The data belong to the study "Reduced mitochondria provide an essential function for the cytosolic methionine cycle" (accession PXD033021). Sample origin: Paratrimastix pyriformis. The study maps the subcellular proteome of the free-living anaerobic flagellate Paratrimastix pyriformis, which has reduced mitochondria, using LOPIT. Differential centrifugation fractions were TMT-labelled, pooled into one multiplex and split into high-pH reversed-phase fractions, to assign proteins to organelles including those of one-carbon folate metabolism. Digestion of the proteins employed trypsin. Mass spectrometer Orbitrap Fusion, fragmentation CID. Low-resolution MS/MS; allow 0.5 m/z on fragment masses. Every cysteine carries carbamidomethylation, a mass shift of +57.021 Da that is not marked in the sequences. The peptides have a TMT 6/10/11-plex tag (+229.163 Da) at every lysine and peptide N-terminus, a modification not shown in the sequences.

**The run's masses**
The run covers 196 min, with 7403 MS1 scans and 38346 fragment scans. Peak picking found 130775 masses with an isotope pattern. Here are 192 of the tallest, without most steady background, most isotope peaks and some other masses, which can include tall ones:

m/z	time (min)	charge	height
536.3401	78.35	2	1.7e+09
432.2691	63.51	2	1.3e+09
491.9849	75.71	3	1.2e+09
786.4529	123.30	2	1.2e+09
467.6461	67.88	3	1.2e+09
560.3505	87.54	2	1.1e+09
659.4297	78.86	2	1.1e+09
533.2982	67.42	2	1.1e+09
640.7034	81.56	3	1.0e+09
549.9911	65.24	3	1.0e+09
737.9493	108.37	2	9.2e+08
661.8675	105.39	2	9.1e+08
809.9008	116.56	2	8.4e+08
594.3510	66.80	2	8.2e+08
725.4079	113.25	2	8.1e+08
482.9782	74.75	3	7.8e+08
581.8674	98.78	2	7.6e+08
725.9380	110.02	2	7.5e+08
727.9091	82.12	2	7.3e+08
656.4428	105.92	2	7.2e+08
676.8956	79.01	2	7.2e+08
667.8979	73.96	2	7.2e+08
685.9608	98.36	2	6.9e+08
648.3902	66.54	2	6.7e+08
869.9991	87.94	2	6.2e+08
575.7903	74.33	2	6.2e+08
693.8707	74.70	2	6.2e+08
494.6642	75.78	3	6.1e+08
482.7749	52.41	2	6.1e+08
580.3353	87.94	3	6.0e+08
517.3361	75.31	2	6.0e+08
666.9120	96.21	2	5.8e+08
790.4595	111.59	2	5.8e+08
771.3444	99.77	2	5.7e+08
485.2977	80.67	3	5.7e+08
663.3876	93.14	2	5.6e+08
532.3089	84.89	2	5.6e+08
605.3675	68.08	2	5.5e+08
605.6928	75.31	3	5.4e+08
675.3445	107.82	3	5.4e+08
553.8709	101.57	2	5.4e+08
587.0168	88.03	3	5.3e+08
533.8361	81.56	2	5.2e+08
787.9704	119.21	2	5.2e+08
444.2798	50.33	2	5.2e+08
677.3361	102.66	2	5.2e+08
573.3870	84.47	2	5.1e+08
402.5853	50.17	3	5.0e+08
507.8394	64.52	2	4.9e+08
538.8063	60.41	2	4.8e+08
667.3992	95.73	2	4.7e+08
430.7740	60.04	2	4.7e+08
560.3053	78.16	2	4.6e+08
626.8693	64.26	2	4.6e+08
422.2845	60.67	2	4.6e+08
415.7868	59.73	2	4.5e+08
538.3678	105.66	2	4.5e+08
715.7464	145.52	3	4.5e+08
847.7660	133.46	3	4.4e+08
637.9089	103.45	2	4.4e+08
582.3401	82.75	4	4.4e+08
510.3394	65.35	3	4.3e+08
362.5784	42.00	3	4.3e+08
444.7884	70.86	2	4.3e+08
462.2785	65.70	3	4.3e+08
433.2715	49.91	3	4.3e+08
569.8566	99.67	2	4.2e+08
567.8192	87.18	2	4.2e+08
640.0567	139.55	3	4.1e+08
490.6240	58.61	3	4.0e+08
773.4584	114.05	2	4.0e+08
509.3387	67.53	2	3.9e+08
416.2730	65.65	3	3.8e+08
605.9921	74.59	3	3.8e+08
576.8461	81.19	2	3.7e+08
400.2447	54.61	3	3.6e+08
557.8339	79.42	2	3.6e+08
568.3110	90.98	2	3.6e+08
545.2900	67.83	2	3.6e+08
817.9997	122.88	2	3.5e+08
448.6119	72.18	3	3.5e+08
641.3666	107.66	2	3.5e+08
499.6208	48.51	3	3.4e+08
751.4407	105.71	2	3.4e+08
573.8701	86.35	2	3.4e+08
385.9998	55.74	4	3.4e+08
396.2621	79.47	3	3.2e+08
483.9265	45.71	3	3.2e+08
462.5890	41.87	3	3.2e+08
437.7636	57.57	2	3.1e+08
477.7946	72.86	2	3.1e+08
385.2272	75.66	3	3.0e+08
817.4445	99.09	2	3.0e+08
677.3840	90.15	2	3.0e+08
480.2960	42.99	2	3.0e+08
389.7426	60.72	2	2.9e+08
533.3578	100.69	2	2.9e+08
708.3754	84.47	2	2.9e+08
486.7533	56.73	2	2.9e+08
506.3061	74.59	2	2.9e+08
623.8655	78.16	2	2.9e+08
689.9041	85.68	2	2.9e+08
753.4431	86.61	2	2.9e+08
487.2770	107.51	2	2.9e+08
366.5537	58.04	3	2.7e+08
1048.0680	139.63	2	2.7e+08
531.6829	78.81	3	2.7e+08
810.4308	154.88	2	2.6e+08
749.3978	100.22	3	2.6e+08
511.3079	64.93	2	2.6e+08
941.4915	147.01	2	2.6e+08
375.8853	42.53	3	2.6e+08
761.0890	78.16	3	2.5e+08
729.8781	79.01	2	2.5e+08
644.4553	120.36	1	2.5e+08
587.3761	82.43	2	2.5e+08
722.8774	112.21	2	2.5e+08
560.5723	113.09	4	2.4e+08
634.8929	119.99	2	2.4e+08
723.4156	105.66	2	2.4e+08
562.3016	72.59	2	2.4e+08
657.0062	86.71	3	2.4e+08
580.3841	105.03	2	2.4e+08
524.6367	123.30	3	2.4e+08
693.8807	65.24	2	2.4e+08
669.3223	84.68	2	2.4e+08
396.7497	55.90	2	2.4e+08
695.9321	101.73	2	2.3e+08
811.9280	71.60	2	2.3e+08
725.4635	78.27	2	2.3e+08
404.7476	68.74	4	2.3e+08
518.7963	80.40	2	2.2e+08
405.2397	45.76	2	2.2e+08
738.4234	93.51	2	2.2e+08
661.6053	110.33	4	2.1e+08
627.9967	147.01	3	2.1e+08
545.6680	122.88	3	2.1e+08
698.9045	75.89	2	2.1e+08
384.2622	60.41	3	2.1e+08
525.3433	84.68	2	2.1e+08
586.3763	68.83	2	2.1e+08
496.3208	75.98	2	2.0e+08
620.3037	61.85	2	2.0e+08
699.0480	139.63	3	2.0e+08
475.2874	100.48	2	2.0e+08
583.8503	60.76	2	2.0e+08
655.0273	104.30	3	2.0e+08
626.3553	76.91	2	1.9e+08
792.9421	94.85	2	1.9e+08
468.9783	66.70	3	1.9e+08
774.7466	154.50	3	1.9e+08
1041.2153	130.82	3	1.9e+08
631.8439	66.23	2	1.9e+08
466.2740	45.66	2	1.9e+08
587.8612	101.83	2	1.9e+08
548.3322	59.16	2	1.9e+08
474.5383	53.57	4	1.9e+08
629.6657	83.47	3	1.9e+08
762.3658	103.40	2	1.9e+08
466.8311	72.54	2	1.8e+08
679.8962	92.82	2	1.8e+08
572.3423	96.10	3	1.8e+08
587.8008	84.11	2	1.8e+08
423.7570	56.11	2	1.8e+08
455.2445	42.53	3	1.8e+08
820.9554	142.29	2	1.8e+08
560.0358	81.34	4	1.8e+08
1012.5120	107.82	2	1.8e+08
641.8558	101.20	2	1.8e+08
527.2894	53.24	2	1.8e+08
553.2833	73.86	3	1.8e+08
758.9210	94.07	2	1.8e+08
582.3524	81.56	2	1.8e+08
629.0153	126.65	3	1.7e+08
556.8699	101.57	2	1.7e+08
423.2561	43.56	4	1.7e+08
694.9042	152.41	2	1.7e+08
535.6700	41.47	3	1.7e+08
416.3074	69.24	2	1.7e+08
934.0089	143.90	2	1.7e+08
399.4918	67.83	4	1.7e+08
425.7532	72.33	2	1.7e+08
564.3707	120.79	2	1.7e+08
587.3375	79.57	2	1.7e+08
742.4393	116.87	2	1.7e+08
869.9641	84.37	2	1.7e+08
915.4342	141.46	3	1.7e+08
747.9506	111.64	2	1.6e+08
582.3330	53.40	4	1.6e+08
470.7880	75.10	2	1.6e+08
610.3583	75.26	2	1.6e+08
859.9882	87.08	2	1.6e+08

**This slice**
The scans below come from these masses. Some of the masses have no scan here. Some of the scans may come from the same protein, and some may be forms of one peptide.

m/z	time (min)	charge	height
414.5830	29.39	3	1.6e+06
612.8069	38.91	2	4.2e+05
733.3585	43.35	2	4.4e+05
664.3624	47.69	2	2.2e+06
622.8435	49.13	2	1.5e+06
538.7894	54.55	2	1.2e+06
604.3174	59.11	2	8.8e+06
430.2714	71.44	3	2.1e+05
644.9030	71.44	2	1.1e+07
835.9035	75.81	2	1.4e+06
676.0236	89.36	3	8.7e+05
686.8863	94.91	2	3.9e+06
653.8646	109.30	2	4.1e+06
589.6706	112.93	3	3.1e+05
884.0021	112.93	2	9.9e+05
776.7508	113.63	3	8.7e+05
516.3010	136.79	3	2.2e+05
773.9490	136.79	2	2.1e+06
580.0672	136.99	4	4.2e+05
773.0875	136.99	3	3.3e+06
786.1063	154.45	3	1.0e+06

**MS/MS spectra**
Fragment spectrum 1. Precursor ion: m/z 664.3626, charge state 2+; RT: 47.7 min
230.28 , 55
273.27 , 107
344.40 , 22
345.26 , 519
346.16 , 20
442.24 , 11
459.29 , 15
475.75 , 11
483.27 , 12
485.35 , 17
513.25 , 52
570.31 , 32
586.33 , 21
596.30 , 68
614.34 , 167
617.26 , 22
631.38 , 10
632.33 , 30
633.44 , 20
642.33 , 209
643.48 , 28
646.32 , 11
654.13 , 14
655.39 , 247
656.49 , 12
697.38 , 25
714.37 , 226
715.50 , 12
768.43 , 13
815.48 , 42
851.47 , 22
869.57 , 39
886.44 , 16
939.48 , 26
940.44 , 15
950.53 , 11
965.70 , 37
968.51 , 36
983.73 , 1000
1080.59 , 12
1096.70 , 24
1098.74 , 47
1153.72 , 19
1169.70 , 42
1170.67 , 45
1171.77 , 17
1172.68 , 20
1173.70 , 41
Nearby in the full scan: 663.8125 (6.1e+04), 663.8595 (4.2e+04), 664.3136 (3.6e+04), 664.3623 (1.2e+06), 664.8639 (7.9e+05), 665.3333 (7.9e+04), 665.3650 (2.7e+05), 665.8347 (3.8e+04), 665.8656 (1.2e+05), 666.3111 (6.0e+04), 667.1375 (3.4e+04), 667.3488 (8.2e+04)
Putative peptide: DPATPGTVQGR 99%
Source protein: Uncharacterized protein (PAPYR_7266, A0ABQ8UIT2)
Matched peaks: 345.26 = b1, 459.29 = y4, 513.25 = b3, 586.33 = a4, 596.30 = b4-H2O, 614.34 = b4, 617.26 = y6, 655.39 = precursor-H2O++, 697.38 = y7-NH3, 714.37 = y7, 715.50 = y7 isotope, 815.48 = y8, 851.47 = b7-H2O, 965.70 = y10-H2O, 968.51 = b8, 983.73 = y10, 1096.70 = b9

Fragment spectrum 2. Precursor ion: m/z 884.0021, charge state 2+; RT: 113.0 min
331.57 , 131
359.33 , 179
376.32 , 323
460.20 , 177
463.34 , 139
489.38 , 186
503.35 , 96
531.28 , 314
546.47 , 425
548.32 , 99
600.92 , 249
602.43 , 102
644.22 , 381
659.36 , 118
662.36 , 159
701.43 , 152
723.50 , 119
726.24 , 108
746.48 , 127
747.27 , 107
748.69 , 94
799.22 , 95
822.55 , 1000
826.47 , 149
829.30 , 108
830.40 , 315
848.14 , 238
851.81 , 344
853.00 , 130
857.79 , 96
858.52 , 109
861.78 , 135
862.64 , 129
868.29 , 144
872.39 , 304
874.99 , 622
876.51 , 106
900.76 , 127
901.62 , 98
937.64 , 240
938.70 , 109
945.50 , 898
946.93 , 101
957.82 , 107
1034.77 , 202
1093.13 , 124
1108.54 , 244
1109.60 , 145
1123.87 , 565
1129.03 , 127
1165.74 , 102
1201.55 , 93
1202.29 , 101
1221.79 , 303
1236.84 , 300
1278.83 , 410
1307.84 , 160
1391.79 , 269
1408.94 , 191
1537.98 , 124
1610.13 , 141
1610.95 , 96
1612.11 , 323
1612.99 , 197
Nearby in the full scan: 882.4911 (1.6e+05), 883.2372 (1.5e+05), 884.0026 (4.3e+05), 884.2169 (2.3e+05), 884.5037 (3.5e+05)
Putative peptide: ETALGEDYLGIK 99%
Source protein: Splicing factor YJU2 (PAPYR_2087, A0ABQ8UQS9)
Matched peaks: 359.33 = b1, 376.32 = y1, 460.20 = b2, 489.38 = y2, 503.35 = a3, 531.28 = b3, 546.47 = y3, 644.22 = b4, 659.36 = y4, 701.43 = b5, 822.55 = y5, 830.40 = b6, 874.99 = precursor-H2O++, 937.64 = y6, 938.70 = y6 isotope, 945.50 = b7, 1108.54 = b8, 1109.60 = b8 isotope, 1123.87 = y8, 1221.79 = b9, 1236.84 = y9, 1278.83 = b10, 1307.84 = y10, 1391.79 = b11, 1408.94 = y11

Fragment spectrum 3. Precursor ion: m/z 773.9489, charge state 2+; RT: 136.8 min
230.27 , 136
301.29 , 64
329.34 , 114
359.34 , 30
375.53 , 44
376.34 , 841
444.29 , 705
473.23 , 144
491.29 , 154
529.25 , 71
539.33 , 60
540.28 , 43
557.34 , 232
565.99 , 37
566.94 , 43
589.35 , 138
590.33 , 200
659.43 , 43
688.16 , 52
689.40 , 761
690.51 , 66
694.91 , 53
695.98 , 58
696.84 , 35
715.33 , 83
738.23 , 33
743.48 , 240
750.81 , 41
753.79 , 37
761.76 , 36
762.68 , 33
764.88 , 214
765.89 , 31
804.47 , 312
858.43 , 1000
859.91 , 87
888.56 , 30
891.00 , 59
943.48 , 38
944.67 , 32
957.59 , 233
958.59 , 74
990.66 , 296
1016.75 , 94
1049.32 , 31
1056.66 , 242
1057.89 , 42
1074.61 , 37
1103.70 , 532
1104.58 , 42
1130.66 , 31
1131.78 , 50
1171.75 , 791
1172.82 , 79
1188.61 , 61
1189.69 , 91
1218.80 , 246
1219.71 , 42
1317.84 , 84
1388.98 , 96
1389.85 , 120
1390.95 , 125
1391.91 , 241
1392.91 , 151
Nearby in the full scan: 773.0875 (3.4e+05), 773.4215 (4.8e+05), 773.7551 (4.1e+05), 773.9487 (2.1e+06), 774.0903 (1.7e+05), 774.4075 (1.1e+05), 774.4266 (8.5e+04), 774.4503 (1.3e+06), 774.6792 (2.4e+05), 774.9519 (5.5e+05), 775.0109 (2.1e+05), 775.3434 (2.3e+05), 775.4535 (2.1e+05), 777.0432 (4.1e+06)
Putative peptide: VDLWDVVDK 99%
Source protein: UvrD-like helicase ATP-binding domain-containing protein (PAPYR_7829, A0ABQ8UC03)
Matched peaks: 301.29 = a1, 329.34 = b1, 359.34 = y1-NH3, 376.34 = y1, 444.29 = b2, 473.23 = y2-H2O, 491.29 = y2, 539.33 = b3-H2O, 557.34 = b3, 590.33 = y3, 689.40 = y4, 690.51 = y4 isotope, 743.48 = b4, 764.88 = precursor-H2O++, 804.47 = y5, 858.43 = b5, 957.59 = b6, 958.59 = b6 isotope, 990.66 = y6, 1056.66 = b7, 1103.70 = y7, 1104.58 = y7 isotope, 1171.75 = b8, 1172.82 = b8 isotope, 1218.80 = y8, 1219.71 = y8 isotope

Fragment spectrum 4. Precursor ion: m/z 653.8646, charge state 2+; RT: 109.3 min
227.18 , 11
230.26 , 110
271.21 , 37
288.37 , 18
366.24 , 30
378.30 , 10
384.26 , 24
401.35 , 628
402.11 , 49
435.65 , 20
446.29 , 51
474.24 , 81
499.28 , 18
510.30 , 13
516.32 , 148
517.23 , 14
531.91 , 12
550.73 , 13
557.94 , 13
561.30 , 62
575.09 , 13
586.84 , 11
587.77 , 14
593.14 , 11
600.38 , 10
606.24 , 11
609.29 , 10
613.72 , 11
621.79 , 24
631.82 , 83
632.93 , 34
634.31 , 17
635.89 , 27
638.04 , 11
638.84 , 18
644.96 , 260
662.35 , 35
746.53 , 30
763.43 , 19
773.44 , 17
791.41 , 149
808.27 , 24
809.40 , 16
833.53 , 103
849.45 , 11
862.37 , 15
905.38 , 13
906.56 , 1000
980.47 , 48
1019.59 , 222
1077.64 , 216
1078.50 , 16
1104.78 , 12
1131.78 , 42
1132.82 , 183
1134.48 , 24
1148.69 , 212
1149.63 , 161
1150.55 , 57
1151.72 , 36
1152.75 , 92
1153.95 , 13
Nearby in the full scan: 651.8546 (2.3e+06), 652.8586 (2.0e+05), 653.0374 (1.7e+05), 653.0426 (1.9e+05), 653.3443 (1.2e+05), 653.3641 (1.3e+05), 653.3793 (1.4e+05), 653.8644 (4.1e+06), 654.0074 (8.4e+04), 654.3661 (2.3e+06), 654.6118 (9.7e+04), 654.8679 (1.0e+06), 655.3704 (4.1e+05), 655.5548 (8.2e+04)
Putative peptide: PFSTEDLLR 99%
Source protein: PPM-type phosphatase domain-containing protein (PAPYR_430, A0ABQ8UVP2)
Matched peaks: 271.21 = y2-NH3, 384.26 = y3-NH3, 401.35 = y3, 446.29 = a2, 474.24 = b2, 516.32 = y4, 517.23 = y4 isotope, 561.30 = b3, 644.96 = precursor-H2O++, 662.35 = b4, 746.53 = y6, 791.41 = b5, 833.53 = y7, 906.56 = b6, 980.47 = y8, 1019.59 = b7, 1132.82 = b8

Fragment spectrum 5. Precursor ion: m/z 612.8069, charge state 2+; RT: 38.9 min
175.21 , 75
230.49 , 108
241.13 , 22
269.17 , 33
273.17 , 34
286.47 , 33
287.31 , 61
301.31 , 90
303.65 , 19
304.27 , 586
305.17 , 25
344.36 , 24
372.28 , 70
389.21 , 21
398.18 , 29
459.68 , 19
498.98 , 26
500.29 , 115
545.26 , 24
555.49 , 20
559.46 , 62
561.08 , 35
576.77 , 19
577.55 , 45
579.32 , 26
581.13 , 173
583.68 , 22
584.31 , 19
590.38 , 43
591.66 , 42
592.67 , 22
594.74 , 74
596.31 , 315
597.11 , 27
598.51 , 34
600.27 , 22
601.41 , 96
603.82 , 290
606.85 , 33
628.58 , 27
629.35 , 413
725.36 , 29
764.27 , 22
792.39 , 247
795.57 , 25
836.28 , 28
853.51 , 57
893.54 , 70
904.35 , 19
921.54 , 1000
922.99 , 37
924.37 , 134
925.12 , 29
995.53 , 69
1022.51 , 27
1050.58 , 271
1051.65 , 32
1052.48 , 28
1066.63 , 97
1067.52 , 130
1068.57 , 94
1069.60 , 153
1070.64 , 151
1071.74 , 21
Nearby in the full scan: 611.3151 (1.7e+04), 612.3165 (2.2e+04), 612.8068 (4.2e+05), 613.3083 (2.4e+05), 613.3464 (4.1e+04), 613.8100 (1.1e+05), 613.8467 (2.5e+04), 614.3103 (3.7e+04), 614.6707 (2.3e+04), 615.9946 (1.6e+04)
Putative peptide: AAQEYEER 99%
Source protein: Uncharacterized protein (PAPYR_7266, A0ABQ8UIT2)
Matched peaks: 175.21 = y1, 273.17 = a1, 301.31 = b1, 304.27 = y2, 344.36 = a2, 372.28 = b2, 500.29 = b3, 579.32 = y4-NH3, 596.31 = y4, 601.41 = a4, 603.82 = precursor-H2O++, 629.35 = b4, 725.36 = y5, 792.39 = b5, 836.28 = y6-NH3, 853.51 = y6, 893.54 = a6, 921.54 = b6, 924.37 = y7, 1022.51 = a7, 1050.58 = b7, 1051.65 = b7 isotope

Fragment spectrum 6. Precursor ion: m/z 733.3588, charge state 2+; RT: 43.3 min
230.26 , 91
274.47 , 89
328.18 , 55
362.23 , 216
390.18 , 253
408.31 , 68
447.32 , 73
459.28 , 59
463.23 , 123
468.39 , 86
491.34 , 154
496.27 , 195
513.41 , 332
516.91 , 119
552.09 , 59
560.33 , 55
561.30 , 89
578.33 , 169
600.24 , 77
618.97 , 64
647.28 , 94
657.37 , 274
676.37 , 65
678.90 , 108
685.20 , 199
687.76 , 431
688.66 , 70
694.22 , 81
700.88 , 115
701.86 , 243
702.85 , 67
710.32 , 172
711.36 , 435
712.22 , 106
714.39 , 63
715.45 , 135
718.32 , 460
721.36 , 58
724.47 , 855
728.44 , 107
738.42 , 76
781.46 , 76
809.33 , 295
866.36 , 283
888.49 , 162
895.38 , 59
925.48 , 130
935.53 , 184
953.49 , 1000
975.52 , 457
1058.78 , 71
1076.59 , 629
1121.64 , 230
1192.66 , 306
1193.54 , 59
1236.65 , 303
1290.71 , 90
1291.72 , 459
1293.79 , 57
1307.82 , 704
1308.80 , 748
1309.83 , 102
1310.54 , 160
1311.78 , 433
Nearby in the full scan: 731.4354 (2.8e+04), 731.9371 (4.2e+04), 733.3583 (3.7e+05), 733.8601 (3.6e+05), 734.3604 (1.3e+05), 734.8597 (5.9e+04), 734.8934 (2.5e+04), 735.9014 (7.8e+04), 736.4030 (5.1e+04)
Putative peptide: CTSCAGSPAAVR 99%
Source protein: Fibronectin type-III domain-containing protein (PAPYR_11117, A0ABQ8U8D3)
Matched peaks: 274.47 = y2, 328.18 = y3-NH3, 362.23 = a1, 390.18 = b1, 463.23 = a2, 491.34 = b2, 496.27 = y5-NH3, 513.41 = y5, 560.33 = b3-H2O, 578.33 = b3, 600.24 = y6, 657.37 = y7, 710.32 = a4 or y8-H2O, 721.36 = b4-NH3, 724.47 = precursor-H2O++, 728.44 = y8, 738.42 = b4, 781.46 = a5, 809.33 = b5, 866.36 = b6, 888.49 = y9, 925.48 = a7, 935.53 = b7-H2O, 953.49 = b7, 975.52 = y10, 1076.59 = y11, 1121.64 = b9, 1192.66 = b10, 1193.54 = b10 isotope, 1291.72 = b11

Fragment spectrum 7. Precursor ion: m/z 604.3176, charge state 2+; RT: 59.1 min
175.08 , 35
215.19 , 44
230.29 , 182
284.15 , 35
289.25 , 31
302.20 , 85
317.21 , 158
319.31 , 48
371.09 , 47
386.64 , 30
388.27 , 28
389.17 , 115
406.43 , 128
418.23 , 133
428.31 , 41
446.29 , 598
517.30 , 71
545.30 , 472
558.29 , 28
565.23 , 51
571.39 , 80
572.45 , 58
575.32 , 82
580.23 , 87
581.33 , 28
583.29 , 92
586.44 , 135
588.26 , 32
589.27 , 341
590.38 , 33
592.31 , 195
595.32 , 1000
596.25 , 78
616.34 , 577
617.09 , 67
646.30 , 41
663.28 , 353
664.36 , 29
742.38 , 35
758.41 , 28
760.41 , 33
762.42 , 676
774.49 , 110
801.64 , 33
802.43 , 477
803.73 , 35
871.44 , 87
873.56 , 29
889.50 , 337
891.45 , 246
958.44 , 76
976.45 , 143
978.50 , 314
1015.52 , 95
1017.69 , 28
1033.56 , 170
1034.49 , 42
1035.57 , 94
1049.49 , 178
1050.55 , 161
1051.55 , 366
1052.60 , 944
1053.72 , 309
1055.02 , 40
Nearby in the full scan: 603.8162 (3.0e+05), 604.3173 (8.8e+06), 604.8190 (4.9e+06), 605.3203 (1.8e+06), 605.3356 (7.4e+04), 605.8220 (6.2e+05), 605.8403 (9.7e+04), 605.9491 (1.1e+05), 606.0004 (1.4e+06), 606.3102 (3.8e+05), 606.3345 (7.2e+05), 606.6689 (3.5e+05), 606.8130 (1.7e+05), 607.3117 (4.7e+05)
Putative peptide: SEVAWSSGR 99%
Source protein: Uncharacterized protein (PAPYR_13006, A0ABQ8U7J6)
Matched peaks: 175.08 = y1, 215.19 = y2-NH3, 289.25 = a1, 302.20 = y3-NH3, 317.21 = b1, 319.31 = y3, 388.27 = y4-H2O, 389.17 = y4-NH3, 418.23 = a2, 428.31 = b2-H2O, 446.29 = b2, 517.30 = a3, 545.30 = b3, 575.32 = y5-NH3, 592.31 = y5, 595.32 = precursor-H2O++, 616.34 = b4, 646.30 = y6-NH3, 663.28 = y6, 664.36 = y6 isotope, 762.42 = y7, 774.49 = a5, 802.43 = b5, 871.44 = b6-H2O, 873.56 = y8-H2O, 889.50 = b6, 891.45 = y8, 958.44 = b7-H2O, 976.45 = b7, 1015.52 = b8-H2O, 1033.56 = b8, 1034.49 = b8 isotope

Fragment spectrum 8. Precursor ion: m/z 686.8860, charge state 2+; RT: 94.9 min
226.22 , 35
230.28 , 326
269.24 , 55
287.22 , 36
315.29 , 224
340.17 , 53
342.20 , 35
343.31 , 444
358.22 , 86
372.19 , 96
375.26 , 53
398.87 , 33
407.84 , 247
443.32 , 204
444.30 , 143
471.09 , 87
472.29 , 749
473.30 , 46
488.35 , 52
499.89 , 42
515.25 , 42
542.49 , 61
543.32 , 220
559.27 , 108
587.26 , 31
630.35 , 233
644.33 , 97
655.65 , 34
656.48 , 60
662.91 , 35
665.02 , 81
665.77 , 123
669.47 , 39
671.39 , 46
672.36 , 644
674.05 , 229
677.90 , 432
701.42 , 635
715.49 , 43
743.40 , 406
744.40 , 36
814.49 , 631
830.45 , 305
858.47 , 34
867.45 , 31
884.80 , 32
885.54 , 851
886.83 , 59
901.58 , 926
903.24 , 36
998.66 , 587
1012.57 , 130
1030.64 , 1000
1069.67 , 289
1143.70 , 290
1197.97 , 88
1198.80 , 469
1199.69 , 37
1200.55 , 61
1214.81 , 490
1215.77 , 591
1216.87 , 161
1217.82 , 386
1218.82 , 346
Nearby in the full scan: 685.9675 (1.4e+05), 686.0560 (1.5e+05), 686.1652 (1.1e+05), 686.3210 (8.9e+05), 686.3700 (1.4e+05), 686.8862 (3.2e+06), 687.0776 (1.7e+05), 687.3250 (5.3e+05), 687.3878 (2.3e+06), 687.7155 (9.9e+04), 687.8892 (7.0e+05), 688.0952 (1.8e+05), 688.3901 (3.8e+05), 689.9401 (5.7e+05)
Putative peptide: LEAEAAALAER 99%
Source protein: Uncharacterized protein (PAPYR_7266, A0ABQ8UIT2)
Matched peaks: 287.22 = y2-NH3, 315.29 = a1, 342.20 = y7-H2O++, 343.31 = b1, 358.22 = y3-NH3, 375.26 = y3, 472.29 = b2, 473.30 = b2 isotope, 488.35 = y4, 543.32 = b3, 559.27 = y5, 630.35 = y6, 644.33 = a4, 672.36 = b4, 677.90 = precursor-H2O++, 701.42 = y7, 715.49 = a5, 743.40 = b5, 744.40 = b5 isotope, 814.49 = b6, 830.45 = y8, 867.45 = b7-H2O, 885.54 = b7, 901.58 = y9, 998.66 = b8, 1012.57 = y10-H2O, 1030.64 = y10, 1069.67 = b9, 1198.80 = b10, 1199.69 = b10 isotope

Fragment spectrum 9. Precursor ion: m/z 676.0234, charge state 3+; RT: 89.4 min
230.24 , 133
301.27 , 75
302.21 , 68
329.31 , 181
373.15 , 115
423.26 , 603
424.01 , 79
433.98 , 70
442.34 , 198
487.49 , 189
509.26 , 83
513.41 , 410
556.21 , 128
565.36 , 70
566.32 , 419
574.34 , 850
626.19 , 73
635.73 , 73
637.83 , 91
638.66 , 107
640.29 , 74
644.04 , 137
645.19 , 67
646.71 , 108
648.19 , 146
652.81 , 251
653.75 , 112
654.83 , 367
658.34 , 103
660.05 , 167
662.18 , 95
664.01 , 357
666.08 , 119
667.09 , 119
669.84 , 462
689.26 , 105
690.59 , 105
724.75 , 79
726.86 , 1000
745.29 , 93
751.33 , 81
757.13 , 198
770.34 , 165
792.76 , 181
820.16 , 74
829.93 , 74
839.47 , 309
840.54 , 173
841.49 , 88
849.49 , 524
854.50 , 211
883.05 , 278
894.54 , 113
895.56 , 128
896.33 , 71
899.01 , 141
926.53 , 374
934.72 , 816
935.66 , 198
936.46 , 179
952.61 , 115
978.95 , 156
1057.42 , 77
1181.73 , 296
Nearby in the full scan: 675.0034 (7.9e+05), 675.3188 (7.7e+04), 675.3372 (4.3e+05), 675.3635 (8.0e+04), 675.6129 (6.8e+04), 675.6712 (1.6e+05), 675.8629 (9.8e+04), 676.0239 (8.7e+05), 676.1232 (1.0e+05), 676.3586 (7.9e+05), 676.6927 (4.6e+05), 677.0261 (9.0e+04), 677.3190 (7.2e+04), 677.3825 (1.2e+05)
Putative peptide: VLAYYINDRDSPAGSR 99%
Source protein: PPM-type phosphatase domain-containing protein (PAPYR_430, A0ABQ8UVP2)
Matched peaks: 329.31 = b1, 423.26 = y8++, 442.34 = b2, 513.41 = b3, 574.34 = y6, 669.84 = b9++, 689.26 = y7, 726.86 = b10++, 770.34 = b11++, 839.47 = b5, 840.54 = b5 isotope, 849.49 = y15++, 854.50 = b13++, 883.05 = b14++, 926.53 = b15++, 952.61 = b6, 1057.42 = y10-NH3, 1181.73 = b8

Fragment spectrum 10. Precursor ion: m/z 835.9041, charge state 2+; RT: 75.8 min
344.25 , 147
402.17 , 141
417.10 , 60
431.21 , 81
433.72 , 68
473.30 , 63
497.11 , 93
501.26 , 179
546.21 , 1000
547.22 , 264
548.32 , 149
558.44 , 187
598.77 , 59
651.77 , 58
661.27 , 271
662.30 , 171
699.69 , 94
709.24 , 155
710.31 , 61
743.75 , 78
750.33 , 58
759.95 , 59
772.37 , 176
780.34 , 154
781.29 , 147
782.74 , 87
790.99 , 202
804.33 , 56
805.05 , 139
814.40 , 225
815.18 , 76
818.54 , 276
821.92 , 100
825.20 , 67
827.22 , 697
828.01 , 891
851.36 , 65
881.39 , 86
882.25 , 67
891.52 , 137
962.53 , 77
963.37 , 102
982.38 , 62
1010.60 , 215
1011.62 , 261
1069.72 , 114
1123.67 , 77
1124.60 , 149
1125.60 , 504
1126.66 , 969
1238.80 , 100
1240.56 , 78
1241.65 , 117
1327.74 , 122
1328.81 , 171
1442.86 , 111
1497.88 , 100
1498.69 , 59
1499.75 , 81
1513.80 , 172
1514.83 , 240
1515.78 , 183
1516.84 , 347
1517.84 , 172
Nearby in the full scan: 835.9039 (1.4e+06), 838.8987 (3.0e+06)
Putative peptide: NSDYATELNCVR 99%
Source protein: Splicing factor YJU2 (PAPYR_2087, A0ABQ8UQS9)
Matched peaks: 344.25 = b1, 417.10 = y3-NH3, 431.21 = b2, 546.21 = b3, 547.22 = b3 isotope, 661.27 = y5, 709.24 = b4, 710.31 = b4 isotope, 772.37 = y6-H2O, 780.34 = b5, 827.22 = precursor-H2O++, 881.39 = b6, 891.52 = y7, 962.53 = y8, 982.38 = a7, 1123.67 = b8, 1125.60 = y9, 1240.56 = y10

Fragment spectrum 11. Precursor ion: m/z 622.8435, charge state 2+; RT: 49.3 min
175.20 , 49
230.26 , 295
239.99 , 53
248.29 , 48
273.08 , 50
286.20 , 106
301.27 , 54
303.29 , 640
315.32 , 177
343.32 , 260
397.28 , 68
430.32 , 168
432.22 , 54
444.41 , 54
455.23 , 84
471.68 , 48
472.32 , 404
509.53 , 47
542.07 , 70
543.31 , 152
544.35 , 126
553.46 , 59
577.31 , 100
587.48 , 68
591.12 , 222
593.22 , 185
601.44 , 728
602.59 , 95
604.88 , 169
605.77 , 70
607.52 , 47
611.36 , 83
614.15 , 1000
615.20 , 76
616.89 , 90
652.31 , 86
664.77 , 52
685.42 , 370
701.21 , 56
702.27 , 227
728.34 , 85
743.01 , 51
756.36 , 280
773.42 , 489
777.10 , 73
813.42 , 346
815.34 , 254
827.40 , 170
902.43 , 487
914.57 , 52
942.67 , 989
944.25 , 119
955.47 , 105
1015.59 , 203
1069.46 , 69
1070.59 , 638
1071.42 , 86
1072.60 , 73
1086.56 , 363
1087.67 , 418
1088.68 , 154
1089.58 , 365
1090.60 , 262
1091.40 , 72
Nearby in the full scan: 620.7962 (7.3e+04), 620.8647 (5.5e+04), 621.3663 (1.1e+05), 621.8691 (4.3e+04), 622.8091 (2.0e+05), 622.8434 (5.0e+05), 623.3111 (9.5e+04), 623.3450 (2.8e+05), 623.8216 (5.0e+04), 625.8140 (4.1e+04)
Putative peptide: IEAAAQEQR 95%
Source protein: Uncharacterized protein (PAPYR_7266, A0ABQ8UIT2)
Matched peaks: 175.20 = y1, 286.20 = y2-NH3, 303.29 = y2, 315.32 = a1, 343.32 = b1, 432.22 = y3, 444.41 = a2, 472.32 = b2, 543.31 = b3, 614.15 = precursor-H2O++, 685.42 = b5, 702.27 = y6, 756.36 = y7-NH3, 773.42 = y7, 813.42 = b6, 902.43 = y8, 914.57 = a7, 942.67 = b7, 1070.59 = b8, 1071.42 = b8 isotope

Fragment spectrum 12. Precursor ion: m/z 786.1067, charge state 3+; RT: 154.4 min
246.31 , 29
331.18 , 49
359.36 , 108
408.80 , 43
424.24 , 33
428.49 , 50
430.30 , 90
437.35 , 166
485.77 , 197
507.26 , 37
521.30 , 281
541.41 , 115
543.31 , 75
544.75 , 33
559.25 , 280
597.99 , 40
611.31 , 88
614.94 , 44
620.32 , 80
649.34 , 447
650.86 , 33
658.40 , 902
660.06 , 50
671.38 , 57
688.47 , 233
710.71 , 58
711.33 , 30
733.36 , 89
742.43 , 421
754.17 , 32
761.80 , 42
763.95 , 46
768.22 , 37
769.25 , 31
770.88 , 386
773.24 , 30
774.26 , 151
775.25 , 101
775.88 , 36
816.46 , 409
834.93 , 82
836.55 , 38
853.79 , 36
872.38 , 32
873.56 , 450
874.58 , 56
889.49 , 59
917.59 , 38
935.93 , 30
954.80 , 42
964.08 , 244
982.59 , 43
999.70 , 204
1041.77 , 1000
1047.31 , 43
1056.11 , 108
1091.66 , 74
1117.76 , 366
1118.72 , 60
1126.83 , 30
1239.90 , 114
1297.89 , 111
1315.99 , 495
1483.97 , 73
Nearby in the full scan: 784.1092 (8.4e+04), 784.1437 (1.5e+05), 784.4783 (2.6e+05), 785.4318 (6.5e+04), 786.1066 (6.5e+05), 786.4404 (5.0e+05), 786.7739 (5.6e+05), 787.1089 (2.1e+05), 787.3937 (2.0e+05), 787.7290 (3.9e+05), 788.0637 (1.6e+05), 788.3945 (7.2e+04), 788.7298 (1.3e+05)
Putative peptide: TPLFQGPAPTPMFAQLALAR 99%
Source protein: Uncharacterized protein (PAPYR_7266, A0ABQ8UIT2)
Matched peaks: 246.31 = y2, 331.18 = b1, 359.36 = y3, 428.49 = b2, 430.30 = y4, 437.35 = b6++, 485.77 = b7++, 521.30 = b8++, 541.41 = b3, 543.31 = y5, 559.25 = y10++, 611.31 = b10-H2O++, 620.32 = b10++, 658.40 = y12++, 660.06 = b11-H2O++, 671.38 = y6, 688.47 = b4, 733.36 = y14-H2O++, 742.43 = y7 or y14++, 770.88 = y15++, 816.46 = b5, 834.93 = y16++ or b14-H2O++, 873.56 = b6, 874.58 = b6 isotope, 889.49 = y8, 964.08 = b16++, 999.70 = b17++, 1041.77 = b8, 1047.31 = b18-H2O++, 1056.11 = b18++, 1091.66 = b19++, 1117.76 = y10, 1118.72 = y10 isotope, 1239.90 = b10, 1315.99 = y12, 1483.97 = y14

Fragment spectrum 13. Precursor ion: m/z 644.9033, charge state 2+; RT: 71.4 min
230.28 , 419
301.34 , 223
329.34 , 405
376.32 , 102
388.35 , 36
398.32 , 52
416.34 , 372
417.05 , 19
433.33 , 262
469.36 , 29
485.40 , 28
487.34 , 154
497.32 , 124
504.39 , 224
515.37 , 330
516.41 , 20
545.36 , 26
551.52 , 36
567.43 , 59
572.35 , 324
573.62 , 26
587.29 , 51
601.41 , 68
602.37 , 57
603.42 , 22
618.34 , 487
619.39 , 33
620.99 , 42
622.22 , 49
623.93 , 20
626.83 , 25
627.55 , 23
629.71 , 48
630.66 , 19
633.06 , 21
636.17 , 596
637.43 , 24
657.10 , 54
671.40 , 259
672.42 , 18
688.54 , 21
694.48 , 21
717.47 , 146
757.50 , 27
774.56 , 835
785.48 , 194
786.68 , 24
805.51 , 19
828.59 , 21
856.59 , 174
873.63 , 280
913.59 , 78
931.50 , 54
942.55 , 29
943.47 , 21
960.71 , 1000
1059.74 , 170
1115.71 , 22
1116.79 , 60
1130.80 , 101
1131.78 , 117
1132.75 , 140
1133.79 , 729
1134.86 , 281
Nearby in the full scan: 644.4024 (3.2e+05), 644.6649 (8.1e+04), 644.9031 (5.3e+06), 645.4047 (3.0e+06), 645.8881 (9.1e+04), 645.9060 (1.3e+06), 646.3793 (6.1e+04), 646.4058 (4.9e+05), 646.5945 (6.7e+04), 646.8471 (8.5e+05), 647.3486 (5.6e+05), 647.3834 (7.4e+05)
Putative peptide: VSVGVNAGK 99%
Source protein: Uncharacterized protein (PAPYR_13006, A0ABQ8U7J6)
Matched peaks: 301.34 = a1, 329.34 = b1, 376.32 = y1, 388.35 = a2, 398.32 = b2-H2O, 416.34 = b2, 433.33 = y2, 487.34 = a3 or y3-NH3, 497.32 = b3-H2O, 504.39 = y3, 515.37 = b3, 516.41 = b3 isotope, 572.35 = b4, 601.41 = y4-NH3, 618.34 = y4, 619.39 = y4 isotope, 636.17 = precursor-H2O++, 671.40 = b5, 672.42 = b5 isotope, 717.47 = y5, 774.56 = y6, 785.48 = b6, 786.68 = b6 isotope, 828.59 = a7, 856.59 = b7, 873.63 = y7, 913.59 = b8, 942.55 = y8-H2O, 943.47 = y8-H2O isotope, 960.71 = y8

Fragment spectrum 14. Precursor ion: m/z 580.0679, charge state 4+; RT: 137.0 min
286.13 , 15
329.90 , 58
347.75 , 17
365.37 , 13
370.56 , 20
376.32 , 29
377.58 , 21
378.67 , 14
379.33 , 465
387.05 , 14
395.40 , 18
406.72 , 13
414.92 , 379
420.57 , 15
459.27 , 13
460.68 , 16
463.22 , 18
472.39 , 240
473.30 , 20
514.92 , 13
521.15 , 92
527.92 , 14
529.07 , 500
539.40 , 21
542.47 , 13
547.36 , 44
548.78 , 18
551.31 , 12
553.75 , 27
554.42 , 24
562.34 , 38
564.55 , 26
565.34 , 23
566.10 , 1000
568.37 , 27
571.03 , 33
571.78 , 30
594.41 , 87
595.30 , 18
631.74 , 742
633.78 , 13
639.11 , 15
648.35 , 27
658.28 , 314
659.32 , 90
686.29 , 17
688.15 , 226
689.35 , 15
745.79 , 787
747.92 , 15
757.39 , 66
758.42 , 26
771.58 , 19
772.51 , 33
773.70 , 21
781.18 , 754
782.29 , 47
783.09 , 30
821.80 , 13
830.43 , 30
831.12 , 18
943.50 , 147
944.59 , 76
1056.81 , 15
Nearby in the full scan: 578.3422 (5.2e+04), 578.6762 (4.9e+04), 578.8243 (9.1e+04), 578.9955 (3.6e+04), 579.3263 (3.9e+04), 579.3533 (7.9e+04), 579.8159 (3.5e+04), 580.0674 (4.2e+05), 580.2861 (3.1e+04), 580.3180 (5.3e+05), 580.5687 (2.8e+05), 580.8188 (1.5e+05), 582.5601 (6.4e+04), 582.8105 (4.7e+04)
Putative peptide: GGADQVADLMPLMHLYK 99%
Source protein: PPM-type phosphatase domain-containing protein (PAPYR_430, A0ABQ8UVP2)
Matched peaks: 376.32 = y1, 379.33 = b6++, 414.92 = b7++ or b3, 472.39 = b8++, 521.15 = y11+++, 529.07 = b9++, 539.40 = y2, 566.10 = y7++, 594.41 = b10++, 631.74 = y8++, 658.28 = b5, 659.32 = b5 isotope, 688.15 = y9++, 745.79 = y10++, 757.39 = b6, 758.42 = b6 isotope, 781.18 = y11++, 830.43 = y12++, 943.50 = b8, 944.59 = b8 isotope

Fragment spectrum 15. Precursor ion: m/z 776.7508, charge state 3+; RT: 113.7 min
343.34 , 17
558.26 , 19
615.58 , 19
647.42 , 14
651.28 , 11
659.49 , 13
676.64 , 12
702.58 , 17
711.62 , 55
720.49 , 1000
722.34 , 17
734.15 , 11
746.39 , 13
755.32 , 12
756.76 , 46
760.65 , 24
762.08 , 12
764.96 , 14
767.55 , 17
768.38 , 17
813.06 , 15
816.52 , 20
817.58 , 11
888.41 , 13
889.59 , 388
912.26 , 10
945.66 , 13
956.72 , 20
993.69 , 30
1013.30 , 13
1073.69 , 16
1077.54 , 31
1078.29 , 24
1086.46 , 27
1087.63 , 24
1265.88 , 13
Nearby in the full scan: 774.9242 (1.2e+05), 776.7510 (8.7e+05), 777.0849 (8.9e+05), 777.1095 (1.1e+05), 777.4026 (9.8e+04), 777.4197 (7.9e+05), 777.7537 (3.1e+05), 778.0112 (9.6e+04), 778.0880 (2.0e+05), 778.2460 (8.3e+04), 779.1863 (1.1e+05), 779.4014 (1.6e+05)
Putative peptide: ISQTDDPLRQELQSALER 99%
Source protein: Peptidase S1 (PAPYR_9664, A0ABQ8U7R4)
Matched peaks: 711.62 = y12-H2O++, 720.49 = y12++, 816.52 = y7, 817.58 = y7 isotope, 889.59 = b6, 993.69 = y17++, 1077.54 = b17++

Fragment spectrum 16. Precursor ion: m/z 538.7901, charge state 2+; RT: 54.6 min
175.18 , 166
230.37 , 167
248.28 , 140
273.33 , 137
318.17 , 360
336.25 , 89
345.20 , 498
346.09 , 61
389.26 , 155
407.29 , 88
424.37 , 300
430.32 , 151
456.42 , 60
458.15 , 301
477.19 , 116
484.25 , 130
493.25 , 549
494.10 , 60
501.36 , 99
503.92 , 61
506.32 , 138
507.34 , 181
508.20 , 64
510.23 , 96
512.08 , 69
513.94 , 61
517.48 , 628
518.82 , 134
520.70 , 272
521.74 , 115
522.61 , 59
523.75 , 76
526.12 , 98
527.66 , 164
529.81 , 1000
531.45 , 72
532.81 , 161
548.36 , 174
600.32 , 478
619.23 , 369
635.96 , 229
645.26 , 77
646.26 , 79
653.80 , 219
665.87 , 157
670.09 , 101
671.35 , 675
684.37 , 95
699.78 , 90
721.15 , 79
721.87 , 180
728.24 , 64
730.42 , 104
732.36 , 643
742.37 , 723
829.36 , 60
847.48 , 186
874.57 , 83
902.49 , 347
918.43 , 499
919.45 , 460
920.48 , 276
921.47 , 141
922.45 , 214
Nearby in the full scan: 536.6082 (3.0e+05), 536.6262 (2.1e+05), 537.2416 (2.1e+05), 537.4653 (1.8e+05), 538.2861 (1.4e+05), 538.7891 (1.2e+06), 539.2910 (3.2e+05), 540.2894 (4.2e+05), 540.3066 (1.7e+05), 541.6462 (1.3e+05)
Putative peptide: DLAAAACR 99%
Source protein: PPM-type phosphatase domain-containing protein (PAPYR_430, A0ABQ8UVP2)
Matched peaks: 175.18 = y1, 345.20 = b1, 430.32 = a2, 458.15 = b2, 477.19 = y4, 501.36 = a3, 529.81 = precursor-H2O++, 548.36 = y5, 600.32 = b4, 619.23 = y6, 671.35 = b5, 732.36 = y7, 742.37 = b6, 902.49 = b7

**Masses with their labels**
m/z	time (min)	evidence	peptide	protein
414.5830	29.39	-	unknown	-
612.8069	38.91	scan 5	AAQEYEER	Uncharacterized protein (A0ABQ8UIT2)
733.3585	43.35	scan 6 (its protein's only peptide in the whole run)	CTSCAGSPAAVR	Fibronectin type-III domain-containing protein (A0ABQ8U8D3) (rests on one peptide)
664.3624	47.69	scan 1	DPATPGTVQGR	Uncharacterized protein (A0ABQ8UIT2)
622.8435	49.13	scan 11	IEAAAQEQR	Uncharacterized protein (A0ABQ8UIT2)
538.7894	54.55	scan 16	DLAAAACR	PPM-type phosphatase domain-containing protein (A0ABQ8UVP2)
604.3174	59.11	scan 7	SEVAWSSGR	Uncharacterized protein (A0ABQ8U7J6)
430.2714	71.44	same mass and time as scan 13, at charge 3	VSVGVNAGK	Uncharacterized protein (A0ABQ8U7J6)
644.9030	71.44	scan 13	VSVGVNAGK	Uncharacterized protein (A0ABQ8U7J6)
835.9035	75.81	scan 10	NSDYATELNCVR	Splicing factor YJU2 (A0ABQ8UQS9)
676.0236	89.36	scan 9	VLAYYINDRDSPAGSR	PPM-type phosphatase domain-containing protein (A0ABQ8UVP2)
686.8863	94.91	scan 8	LEAEAAALAER	Uncharacterized protein (A0ABQ8UIT2)
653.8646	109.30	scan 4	PFSTEDLLR	PPM-type phosphatase domain-containing protein (A0ABQ8UVP2)
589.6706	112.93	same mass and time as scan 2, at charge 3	ETALGEDYLGIK	Splicing factor YJU2 (A0ABQ8UQS9)
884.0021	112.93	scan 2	ETALGEDYLGIK	Splicing factor YJU2 (A0ABQ8UQS9)
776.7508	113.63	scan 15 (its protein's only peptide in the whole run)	ISQTDDPLRQELQSALER	Peptidase S1 (A0ABQ8U7R4) (rests on one peptide)
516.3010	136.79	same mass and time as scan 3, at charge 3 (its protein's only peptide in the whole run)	VDLWDVVDK	UvrD-like helicase ATP-binding domain-containing protein (A0ABQ8UC03) (rests on one peptide)
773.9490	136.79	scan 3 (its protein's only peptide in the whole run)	VDLWDVVDK	UvrD-like helicase ATP-binding domain-containing protein (A0ABQ8UC03) (rests on one peptide)
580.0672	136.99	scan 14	GGADQVADLMPLMHLYK	PPM-type phosphatase domain-containing protein (A0ABQ8UVP2)
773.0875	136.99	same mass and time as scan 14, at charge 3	GGADQVADLMPLMHLYK	PPM-type phosphatase domain-containing protein (A0ABQ8UVP2)
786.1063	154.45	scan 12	TPLFQGPAPTPMFAQLALAR	Uncharacterized protein (A0ABQ8UIT2)

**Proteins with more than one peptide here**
- Scans 1, 5, 8, 11 and 12: 5 peptides of Uncharacterized protein (PAPYR_7266, A0ABQ8UIT2). These scans cover residues 561-591, 862-870, 904-914 and 916-923 of its 1011 residues.
- Scans 2 and 10: 2 peptides of Splicing factor YJU2 (PAPYR_2087, A0ABQ8UQS9). These scans cover residues 61-72 and 95-106 of its 386 residues.
- Scans 4, 9, 14 and 16: 4 peptides of PPM-type phosphatase domain-containing protein (PAPYR_430, A0ABQ8UVP2). These scans cover residues 2-10, 154-177 and 298-314 of its 774 residues.
- Scans 7 and 13: 2 peptides of Uncharacterized protein (PAPYR_13006, A0ABQ8U7J6). These scans cover residues 512-520 and 551-559 of its 562 residues.